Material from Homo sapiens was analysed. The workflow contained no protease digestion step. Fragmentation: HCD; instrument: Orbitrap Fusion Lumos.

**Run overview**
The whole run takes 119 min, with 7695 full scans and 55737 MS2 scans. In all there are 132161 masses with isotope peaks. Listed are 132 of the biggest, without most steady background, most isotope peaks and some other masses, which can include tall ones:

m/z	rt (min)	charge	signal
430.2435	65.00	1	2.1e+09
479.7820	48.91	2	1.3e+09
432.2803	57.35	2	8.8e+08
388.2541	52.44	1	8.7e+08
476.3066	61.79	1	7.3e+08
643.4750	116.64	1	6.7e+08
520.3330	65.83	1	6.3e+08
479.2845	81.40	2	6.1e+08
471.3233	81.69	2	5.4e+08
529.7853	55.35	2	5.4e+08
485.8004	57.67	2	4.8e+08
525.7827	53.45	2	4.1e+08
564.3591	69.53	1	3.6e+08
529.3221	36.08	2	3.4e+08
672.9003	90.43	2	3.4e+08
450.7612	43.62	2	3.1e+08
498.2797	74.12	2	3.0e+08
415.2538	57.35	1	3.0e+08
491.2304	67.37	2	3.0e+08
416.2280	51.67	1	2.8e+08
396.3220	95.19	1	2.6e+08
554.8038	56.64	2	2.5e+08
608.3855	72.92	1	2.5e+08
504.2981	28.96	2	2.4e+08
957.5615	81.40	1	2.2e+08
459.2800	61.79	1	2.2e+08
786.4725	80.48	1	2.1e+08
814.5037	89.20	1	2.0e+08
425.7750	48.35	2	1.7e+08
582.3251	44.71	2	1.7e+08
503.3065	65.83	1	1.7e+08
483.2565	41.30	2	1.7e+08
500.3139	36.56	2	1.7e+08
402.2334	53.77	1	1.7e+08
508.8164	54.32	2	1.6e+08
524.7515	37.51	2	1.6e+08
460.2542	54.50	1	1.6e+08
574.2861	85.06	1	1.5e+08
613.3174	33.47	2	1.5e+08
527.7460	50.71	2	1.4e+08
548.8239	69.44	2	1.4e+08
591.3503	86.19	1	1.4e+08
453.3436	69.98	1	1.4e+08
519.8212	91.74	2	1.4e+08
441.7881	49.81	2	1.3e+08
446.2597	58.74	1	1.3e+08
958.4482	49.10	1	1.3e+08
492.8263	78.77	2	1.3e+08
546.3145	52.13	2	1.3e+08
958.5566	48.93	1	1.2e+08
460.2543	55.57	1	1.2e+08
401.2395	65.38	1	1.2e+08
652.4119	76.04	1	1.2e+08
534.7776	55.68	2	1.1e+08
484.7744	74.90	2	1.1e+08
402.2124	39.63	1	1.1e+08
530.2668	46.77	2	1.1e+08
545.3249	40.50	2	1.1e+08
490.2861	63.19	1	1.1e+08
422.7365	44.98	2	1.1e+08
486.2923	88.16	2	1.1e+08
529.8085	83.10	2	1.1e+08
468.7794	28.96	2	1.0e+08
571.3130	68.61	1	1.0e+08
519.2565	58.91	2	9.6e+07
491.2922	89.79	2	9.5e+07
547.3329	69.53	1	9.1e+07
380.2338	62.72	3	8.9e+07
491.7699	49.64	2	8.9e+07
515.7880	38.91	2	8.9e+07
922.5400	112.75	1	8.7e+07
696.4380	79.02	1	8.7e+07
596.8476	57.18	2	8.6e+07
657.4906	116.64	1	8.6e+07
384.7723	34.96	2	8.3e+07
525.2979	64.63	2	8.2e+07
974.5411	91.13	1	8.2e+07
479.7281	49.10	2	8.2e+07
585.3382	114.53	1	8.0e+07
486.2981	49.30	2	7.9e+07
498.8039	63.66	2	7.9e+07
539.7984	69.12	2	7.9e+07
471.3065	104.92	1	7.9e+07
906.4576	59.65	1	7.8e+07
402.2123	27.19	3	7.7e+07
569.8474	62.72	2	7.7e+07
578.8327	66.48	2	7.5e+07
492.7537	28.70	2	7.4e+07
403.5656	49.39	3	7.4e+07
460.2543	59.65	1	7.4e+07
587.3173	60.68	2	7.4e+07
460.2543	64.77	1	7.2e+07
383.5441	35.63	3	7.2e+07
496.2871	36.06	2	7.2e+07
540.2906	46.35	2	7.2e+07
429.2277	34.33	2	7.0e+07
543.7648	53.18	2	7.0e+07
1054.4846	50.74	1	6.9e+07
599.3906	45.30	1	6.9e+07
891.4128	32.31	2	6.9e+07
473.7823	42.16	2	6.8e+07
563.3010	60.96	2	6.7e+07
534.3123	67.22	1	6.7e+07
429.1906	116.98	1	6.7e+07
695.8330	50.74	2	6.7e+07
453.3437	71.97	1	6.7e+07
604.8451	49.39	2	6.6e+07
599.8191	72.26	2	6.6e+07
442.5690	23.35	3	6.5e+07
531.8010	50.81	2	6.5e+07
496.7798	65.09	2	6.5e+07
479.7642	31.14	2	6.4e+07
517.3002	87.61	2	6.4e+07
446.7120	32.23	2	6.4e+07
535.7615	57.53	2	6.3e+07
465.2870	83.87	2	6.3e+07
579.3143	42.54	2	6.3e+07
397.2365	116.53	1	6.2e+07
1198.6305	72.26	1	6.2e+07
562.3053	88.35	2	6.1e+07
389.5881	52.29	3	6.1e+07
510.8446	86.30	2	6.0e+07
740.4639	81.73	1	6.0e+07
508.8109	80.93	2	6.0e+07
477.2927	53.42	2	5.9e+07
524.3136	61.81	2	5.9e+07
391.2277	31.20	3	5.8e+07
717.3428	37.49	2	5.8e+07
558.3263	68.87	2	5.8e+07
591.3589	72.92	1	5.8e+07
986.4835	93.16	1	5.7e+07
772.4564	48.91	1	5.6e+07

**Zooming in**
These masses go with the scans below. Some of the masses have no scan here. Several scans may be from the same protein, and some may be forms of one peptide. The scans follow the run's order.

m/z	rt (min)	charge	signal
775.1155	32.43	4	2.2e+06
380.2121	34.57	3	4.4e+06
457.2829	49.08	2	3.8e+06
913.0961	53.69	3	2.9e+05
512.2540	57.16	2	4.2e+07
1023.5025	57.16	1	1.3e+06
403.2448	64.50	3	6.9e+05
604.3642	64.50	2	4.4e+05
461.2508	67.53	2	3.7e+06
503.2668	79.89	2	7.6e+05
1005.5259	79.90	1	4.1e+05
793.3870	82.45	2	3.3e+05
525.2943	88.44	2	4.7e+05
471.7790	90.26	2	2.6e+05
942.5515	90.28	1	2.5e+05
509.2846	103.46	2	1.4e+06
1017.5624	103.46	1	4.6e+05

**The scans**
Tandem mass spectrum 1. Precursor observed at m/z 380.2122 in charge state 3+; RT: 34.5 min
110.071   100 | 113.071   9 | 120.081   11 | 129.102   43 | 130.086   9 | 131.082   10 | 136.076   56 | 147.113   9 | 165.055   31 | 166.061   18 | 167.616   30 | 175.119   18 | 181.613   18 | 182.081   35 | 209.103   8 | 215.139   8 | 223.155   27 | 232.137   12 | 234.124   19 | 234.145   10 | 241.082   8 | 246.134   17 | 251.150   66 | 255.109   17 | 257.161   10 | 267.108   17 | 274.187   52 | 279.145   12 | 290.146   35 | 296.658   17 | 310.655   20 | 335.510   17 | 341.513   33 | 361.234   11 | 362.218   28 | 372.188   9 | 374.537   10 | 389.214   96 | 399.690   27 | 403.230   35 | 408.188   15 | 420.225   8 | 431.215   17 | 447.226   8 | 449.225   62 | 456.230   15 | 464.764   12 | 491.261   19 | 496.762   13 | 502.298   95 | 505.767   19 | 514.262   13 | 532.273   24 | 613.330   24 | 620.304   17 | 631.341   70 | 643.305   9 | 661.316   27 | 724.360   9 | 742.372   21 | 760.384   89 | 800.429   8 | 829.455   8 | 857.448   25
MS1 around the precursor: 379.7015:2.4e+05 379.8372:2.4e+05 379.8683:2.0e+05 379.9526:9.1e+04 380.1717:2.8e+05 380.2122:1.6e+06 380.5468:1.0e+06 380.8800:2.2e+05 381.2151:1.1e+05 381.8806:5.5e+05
Identified fragments: 274.187 [y2 +RV]; 389.214 [y3 +D]; 502.298 [y4 +I]; 631.341 [y5 +E]; 760.384 [y6 +E]; 449.225 [y7^2 +H]; 505.767 [y8^2 +L]; 257.161 [y2-17]; 372.188 [y3-17]; 613.330 [y5-18]; 742.372 [y6-18]; 496.762 [y8-18^2]; 361.234 [b3-18]; 362.218 [b3-17]; 181.613 [b3-17^2]; 491.261 [b4-17]; 246.134 [b4-17^2]; 620.304 [b5-17]; 310.655 [b5-17^2]; 374.537 [precursor-17^3]; 223.155 [internal LH-28]; 251.150 [internal LH]; 267.108 [internal HE]; 514.262 [internal EIDR]; 110.071 [Imm-H]
Possible identities:
#1 KLHEEIDRV 99%
From: Cytochrome P450 2E1 (CYP2E1, P05181)

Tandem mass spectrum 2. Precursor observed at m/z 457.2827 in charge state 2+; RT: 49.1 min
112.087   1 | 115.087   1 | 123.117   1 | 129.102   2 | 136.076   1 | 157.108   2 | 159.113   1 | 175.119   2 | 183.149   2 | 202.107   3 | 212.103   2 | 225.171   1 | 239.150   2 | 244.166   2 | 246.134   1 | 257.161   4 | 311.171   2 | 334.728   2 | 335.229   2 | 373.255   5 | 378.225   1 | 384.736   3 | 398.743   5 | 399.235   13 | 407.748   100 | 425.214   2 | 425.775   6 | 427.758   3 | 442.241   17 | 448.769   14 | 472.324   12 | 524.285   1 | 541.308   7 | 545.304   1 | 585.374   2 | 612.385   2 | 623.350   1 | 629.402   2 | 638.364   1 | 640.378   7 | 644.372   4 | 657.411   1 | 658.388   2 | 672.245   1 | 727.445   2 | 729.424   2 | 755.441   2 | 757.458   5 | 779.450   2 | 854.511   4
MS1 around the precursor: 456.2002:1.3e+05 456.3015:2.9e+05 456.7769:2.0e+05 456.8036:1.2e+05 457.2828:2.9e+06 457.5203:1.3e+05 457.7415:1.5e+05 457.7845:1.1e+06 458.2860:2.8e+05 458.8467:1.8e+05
Identified fragments: 373.255 [y3 +VRV]; 472.324 [y4 +V]; 644.372 [y6 +GD]; 757.458 [y7 +L]; 442.241 [b4]; 541.308 [b5 +V]; 640.378 [b6 +V]; 398.743 [b7^2 +R]; 257.161 [y2-17]; 425.214 [b4-17]; 524.285 [b5-17]; 623.350 [b6-17]; 779.450 [b7-17]; 612.385 [a6]; 448.769 [precursor-17^2]; 112.087 [Imm-R-17]
Possible identities:
#1 RLGDVVRV 99%
From: GH3 domain-containing protein (GHDC, Q8N2G8)

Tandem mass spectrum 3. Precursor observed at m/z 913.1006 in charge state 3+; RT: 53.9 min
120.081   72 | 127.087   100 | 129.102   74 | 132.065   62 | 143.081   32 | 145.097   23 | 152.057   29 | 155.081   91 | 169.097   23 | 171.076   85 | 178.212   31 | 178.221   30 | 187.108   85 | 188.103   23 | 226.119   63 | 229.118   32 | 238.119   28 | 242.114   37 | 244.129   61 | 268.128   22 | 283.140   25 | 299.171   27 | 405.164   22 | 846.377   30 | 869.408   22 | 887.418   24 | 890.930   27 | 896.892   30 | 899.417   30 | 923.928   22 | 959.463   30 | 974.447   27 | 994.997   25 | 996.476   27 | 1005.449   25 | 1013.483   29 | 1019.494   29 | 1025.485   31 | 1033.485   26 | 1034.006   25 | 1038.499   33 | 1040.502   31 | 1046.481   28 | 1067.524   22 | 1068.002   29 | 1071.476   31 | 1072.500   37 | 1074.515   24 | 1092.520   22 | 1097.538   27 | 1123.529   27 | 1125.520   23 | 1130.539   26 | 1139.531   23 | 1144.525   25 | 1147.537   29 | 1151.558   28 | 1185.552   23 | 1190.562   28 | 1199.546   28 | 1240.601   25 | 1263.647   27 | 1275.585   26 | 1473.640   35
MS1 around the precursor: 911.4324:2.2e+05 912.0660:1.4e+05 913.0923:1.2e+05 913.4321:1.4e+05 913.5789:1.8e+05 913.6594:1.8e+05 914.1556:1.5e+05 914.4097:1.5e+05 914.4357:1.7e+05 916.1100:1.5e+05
Identified fragments: none made
Possible identities: no confident match

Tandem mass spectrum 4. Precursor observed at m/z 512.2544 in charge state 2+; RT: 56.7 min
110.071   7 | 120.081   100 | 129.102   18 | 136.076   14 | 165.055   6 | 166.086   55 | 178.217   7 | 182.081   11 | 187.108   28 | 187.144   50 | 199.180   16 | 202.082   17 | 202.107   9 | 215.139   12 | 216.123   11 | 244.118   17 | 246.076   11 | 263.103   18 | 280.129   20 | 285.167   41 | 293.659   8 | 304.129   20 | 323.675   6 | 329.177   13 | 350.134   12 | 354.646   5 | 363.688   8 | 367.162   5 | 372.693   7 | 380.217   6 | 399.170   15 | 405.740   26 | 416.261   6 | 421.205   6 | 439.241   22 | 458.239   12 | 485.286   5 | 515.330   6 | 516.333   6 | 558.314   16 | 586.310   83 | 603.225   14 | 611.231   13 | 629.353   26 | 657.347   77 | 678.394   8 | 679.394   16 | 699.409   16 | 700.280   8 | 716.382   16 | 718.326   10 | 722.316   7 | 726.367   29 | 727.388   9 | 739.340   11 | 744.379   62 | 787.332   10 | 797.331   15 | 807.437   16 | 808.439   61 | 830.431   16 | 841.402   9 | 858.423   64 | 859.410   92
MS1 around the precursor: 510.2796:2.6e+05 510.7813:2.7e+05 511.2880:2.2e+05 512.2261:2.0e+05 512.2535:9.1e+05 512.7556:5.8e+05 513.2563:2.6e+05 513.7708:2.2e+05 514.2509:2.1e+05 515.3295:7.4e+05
Identified fragments: 166.086 [y1 +F]; 280.129 [y2 +N]; 367.162 [y3 +S]; 739.340 [y7]; 285.167 [b2 +RQ]; 439.241 [b4 +PG]; 586.310 [b5 +F]; 293.659 [b5^2]; 657.347 [b6 +A]; 329.177 [b6^2]; 744.379 [b7 +S]; 372.693 [b7^2]; 858.423 [b8 +N]; 263.103 [y2-17]; 350.134 [y3-17]; 722.316 [y7-17]; 726.367 [b7-18]; 363.688 [b7-18^2]; 841.402 [b8-17]; 421.205 [b8-17^2]; 558.314 [a5]; 629.353 [a6]; 716.382 [a7]; 830.431 [a8]; 202.082 [internal SN]; 120.081 [Imm-F]
Possible identities:
#1 RQPGFASNF 99%
From: Tudor domain-containing protein 7 (TDRD7, Q8NHU6)

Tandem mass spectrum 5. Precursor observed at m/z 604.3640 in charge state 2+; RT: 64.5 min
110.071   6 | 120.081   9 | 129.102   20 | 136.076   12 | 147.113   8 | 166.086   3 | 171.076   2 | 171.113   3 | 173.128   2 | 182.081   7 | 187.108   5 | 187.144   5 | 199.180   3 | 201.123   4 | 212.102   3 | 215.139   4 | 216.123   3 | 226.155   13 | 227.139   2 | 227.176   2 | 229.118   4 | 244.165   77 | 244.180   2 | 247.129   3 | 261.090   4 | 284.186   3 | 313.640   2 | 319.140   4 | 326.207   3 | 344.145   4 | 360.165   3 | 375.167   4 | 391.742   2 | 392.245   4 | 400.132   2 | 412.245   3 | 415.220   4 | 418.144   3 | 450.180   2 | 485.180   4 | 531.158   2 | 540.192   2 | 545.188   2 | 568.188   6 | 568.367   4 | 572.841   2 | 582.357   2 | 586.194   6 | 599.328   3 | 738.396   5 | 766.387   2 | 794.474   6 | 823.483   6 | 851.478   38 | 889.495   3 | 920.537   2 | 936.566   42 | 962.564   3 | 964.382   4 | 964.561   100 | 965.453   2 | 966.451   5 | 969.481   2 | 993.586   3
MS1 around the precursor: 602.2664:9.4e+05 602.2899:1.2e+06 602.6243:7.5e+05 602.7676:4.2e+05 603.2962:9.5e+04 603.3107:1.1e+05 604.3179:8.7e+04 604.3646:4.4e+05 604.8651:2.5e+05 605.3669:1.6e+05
Identified fragments: 147.113 [y1 +K]; 244.165 [y2 +P]; 993.586 [y8]; 215.139 [b2 +TI]; 738.396 [b6]; 851.478 [b7 +L]; 964.561 [b8 +I]; 129.102 [y1-18]; 226.155 [y2-18]; 227.139 [y2-17]; 187.144 [a2]; 823.483 [a7]; 936.566 [a8]; 199.180 [internal LI-28]; 227.176 [internal LI]; 120.081 [Imm-F]; 136.076 [Imm-Y]
Possible identities:
#1 TIFRGYLIPK 99%
From: Cytochrome P450 2E1 (CYP2E1, P05181)

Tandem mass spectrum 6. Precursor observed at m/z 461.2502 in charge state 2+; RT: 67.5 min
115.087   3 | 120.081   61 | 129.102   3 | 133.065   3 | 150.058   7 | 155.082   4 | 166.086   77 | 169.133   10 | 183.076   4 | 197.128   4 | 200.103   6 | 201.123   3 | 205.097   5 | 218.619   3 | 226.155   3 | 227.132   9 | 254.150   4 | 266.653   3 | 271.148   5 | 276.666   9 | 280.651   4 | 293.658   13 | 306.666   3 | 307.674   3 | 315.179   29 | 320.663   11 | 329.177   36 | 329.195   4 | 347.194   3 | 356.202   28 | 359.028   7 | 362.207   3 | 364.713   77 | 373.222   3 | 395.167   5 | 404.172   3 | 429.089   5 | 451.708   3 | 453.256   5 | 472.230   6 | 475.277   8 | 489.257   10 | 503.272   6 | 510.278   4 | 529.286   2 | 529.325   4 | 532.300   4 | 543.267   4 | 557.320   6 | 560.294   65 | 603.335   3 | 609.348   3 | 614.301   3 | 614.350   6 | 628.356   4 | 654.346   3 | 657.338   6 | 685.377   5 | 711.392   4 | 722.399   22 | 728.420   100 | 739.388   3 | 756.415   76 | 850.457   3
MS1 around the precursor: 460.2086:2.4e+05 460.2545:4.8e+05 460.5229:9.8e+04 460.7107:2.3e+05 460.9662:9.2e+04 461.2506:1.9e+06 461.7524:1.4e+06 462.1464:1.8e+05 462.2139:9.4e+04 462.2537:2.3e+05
Identified fragments: 166.086 [y1 +F]; 362.207 [y3 +PV]; 722.399 [y6 +RFG]; 850.457 [y7 +Q]; 200.103 [b2 +AQ]; 356.202 [b3 +R]; 503.272 [b4 +F]; 560.294 [b5 +G]; 280.651 [b5^2]; 329.177 [b6^2 +P]; 756.415 [b7 +V]; 183.076 [b2-17]; 543.267 [b5-17]; 320.663 [b6-17^2]; 739.388 [b7-17]; 475.277 [a4]; 532.300 [a5]; 728.420 [a7]; 155.082 [internal GP]; 169.133 [internal PV-28]; 197.128 [internal PV]; 205.097 [internal FG]; 254.150 [internal GPV]; 489.257 [internal QRFG]; 120.081 [Imm-F]
Possible identities:
#1 AQRFGPVF 99%
From: Cytochrome P450 2E1 (CYP2E1, P05181)

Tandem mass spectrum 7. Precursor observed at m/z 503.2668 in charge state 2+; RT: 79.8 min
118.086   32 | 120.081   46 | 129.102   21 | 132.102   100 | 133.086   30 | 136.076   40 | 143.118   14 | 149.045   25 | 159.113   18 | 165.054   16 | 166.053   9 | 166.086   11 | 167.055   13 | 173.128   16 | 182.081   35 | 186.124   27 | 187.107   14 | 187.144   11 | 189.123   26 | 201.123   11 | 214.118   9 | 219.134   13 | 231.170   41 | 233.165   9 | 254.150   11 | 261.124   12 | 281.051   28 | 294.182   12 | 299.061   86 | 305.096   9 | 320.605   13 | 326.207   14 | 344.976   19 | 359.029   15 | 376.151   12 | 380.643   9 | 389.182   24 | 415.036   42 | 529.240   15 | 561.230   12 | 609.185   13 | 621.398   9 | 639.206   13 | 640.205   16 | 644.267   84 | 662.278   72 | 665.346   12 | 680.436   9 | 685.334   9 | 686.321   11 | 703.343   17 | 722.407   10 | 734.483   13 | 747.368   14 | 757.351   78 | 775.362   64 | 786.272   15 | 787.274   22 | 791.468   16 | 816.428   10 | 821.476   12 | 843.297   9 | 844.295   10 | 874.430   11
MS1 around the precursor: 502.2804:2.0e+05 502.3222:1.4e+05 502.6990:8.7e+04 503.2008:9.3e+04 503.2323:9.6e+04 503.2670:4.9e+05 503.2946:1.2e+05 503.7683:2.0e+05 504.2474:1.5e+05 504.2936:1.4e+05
Identified fragments: 132.102 [y1 +L]; 231.170 [y2 +V]; 376.151 [b3 +DPY]; 561.230 [b5 +QG]; 662.278 [b6 +T]; 775.362 [b7 +I]; 874.430 [b8 +V]; 644.267 [b6-18]; 757.351 [b7-18]; 747.368 [a7]; 389.182 [internal PYQ]; 136.076 [Imm-Y]
Possible identities:
#1 DPYQGTIVL 98%
From: Methionine synthase (MTR, Q99707)

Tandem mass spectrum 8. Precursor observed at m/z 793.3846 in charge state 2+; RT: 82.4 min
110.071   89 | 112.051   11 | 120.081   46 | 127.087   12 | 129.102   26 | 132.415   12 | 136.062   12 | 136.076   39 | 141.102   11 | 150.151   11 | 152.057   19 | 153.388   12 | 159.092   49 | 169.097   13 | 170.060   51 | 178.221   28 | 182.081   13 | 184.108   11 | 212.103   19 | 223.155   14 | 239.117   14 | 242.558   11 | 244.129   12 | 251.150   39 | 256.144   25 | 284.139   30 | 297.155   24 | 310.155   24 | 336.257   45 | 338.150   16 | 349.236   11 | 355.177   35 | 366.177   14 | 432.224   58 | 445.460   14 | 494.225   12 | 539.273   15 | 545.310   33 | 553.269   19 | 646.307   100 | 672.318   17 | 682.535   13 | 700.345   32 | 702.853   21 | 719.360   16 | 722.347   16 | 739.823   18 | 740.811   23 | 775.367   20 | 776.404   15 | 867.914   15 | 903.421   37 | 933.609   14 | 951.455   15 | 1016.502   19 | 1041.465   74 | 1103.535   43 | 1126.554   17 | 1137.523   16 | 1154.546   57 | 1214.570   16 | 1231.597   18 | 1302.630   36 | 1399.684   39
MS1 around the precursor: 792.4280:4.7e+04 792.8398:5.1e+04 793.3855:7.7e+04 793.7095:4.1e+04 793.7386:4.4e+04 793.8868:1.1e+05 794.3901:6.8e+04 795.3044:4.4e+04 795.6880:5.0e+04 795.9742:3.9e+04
Identified fragments: 182.081 [y1 +Y]; 432.224 [y3 +HL]; 545.310 [y4 +I]; 775.367 [y6 +DD]; 903.421 [y7 +Q]; 1016.502 [y8 +I]; 1103.535 [y9 +S]; 1231.597 [y10 +Q]; 1302.630 [y11 +A]; 1399.684 [y12 +P]; 700.345 [y12^2]; 284.139 [b2 +WP]; 355.177 [b3 +A]; 1041.465 [b9]; 1154.546 [b10 +I]; 646.307 [b11^2 +H]; 702.853 [b12^2 +L]; 1214.570 [y10-17]; 1137.523 [b10-17]; 256.144 [a2]; 1126.554 [a10]; 141.102 [internal PA-28]; 169.097 [internal PA]; 223.155 [internal IH-28]; 251.150 [internal IH]; 297.155 [internal PAQ]; 366.177 [internal DIH]; 110.071 [Imm-H]; 136.076 [Imm-Y]; 159.092 [Imm-W]
Possible identities:
#1 WPAQSIQDDIHLY 99%
From: Methionine synthase (MTR, Q99707)

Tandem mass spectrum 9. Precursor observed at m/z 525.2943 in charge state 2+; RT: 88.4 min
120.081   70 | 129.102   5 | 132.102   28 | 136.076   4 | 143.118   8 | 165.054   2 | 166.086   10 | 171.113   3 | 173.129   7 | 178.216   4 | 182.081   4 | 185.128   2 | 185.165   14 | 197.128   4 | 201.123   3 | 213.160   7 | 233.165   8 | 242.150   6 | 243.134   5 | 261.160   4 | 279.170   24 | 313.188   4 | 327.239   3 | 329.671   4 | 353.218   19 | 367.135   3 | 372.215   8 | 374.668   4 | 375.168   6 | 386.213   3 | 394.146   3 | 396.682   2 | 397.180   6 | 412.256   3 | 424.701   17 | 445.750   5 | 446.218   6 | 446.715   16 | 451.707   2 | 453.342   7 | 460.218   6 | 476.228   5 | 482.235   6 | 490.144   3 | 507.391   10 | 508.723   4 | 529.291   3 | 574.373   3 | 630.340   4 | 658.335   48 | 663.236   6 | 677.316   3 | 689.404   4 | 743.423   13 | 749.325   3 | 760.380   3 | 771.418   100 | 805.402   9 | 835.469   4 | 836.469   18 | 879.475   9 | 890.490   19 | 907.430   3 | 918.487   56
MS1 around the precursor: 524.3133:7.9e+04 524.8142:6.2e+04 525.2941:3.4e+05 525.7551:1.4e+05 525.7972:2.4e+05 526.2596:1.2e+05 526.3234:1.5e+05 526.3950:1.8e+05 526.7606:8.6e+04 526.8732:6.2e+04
Identified fragments: 132.102 [y1 +L]; 279.170 [y2 +F]; 879.475 [y7]; 171.113 [b2 +GL]; 242.150 [b3 +A]; 529.291 [b5 +RM]; 658.335 [b6 +E]; 329.671 [b6^2]; 771.418 [b7 +L]; 386.213 [b7^2]; 918.487 [b8 +F]; 261.160 [y2-18]; 143.118 [a2]; 630.340 [a6]; 743.423 [a7]; 890.490 [a8]; 185.128 [internal LA]; 243.134 [internal EL]; 120.081 [Imm-F]
Possible identities:
#1 GLARMELFL 99%
From: Cytochrome P450 2E1 (CYP2E1, P05181) (or a close relative)

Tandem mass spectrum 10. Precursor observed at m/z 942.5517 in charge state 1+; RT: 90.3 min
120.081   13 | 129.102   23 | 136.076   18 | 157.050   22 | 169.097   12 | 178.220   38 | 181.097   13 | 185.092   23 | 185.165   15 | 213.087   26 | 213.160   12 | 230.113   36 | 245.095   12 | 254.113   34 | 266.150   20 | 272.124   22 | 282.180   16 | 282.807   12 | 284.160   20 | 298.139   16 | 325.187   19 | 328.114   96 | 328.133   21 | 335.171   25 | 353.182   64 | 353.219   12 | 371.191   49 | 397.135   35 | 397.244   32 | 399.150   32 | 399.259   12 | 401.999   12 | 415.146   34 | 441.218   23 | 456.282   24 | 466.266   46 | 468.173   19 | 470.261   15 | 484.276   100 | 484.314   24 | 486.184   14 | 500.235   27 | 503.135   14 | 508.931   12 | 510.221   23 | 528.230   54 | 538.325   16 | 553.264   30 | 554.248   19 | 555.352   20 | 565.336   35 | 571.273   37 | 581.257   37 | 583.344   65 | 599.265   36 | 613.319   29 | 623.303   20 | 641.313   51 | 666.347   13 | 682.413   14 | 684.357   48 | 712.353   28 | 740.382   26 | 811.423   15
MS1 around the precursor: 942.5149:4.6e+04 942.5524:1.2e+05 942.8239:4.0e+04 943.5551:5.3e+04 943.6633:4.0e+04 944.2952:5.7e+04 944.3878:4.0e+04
Identified fragments: 185.092 [b2 +SP]; 272.124 [b3 +S]; 371.191 [b4 +V]; 484.276 [b5 +L]; 583.344 [b6 +V]; 682.413 [b7 +V]; 353.182 [b4-18]; 466.266 [b5-18]; 565.336 [b6-18]; 456.282 [a5]; 555.352 [a6]; 266.150 [internal PSV-18]; 284.160 [internal PSV]; 397.244 [internal PSVL]; 399.259 [internal SVLV]
Possible identities:
#1 SPSVLVVEL 99%
From: Tudor domain-containing protein 7 (TDRD7, Q8NHU6)

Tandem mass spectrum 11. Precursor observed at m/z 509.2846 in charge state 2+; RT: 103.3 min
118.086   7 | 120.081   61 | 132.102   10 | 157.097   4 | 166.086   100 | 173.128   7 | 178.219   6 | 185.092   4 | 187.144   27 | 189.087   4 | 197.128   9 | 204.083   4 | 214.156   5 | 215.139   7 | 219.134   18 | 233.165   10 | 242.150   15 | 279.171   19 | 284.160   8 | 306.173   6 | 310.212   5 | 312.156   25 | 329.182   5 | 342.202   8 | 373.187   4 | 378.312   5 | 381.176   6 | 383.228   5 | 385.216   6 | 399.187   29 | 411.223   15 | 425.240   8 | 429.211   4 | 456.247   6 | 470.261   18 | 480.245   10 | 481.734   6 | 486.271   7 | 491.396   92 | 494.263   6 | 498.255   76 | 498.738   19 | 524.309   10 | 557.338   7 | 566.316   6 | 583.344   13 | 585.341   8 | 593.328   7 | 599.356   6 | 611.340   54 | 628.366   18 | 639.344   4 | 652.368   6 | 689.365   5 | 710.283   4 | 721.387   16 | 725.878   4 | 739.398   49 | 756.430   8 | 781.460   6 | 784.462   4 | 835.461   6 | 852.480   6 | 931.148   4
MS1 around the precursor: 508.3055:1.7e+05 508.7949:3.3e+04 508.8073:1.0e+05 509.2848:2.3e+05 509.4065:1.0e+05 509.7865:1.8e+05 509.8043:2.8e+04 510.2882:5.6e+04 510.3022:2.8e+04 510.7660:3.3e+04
Identified fragments: 166.086 [y1 +F]; 279.171 [y2 +I]; 185.092 [b2 +SP]; 284.160 [b3 +V]; 399.187 [b4 +D]; 498.255 [b5 +V]; 611.340 [b6 +L]; 739.398 [b7 +Q]; 852.480 [b8 +I]; 381.176 [b4-18]; 480.245 [b5-18]; 593.328 [b6-18]; 721.387 [b7-18]; 835.461 [b8-17]; 157.097 [a2]; 470.261 [a5]; 583.344 [a6]; 197.128 [internal PV]; 214.156 [internal LQ-28]; 242.150 [internal LQ]; 312.156 [internal PVD]; 411.223 [internal PVDV]; 456.247 [internal DVLQ]; 524.309 [internal PVDVL]; 652.368 [internal PVDVLQ]; 120.081 [Imm-F]
Possible identities:
#1 SPVDVLQIF 99%
From: Protein mono-ADP-ribosyltransferase PARP4 (PARP4, Q9UKK3)

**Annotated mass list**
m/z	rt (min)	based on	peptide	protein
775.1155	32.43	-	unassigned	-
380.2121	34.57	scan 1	KLHEEIDRV	CYP2E1
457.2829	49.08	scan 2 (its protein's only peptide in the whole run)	RLGDVVRV	GHDC (rests on one peptide)
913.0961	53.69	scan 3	unassigned	-
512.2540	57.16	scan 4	RQPGFASNF	TDRD7
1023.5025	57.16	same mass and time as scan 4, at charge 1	RQPGFASNF	TDRD7
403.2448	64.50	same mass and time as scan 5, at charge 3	TIFRGYLIPK	CYP2E1
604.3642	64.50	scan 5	TIFRGYLIPK	CYP2E1
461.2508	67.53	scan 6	AQRFGPVF	CYP2E1
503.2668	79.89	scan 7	DPYQGTIVL	MTR
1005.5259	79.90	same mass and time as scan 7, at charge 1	DPYQGTIVL	MTR
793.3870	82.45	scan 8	WPAQSIQDDIHLY	MTR
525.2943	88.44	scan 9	GLARMELFL	CYP2E1 (or a close relative)
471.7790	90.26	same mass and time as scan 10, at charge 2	SPSVLVVEL	TDRD7
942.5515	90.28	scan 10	SPSVLVVEL	TDRD7
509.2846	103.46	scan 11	SPVDVLQIF	PARP4
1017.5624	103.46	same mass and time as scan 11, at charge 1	SPVDVLQIF	PARP4

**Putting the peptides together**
- Scans 1, 5, 6 and 9: 4 peptides of Cytochrome P450 2E1 (CYP2E1, P05181). These scans cover residues 61-68, 324-332, 376-385 and 441-449 of its 493 residues. 1 of the peptides could also come from a close relative.
- Scans 4 and 10: 2 peptides of Tudor domain-containing protein 7 (TDRD7, Q8NHU6). These scans cover residues 124-132 and 464-472 of its 1098 residues.
- Scans 7 and 8: 2 peptides of Methionine synthase (MTR, Q99707). These scans cover residues 769-777 and 1035-1047 of its 1265 residues.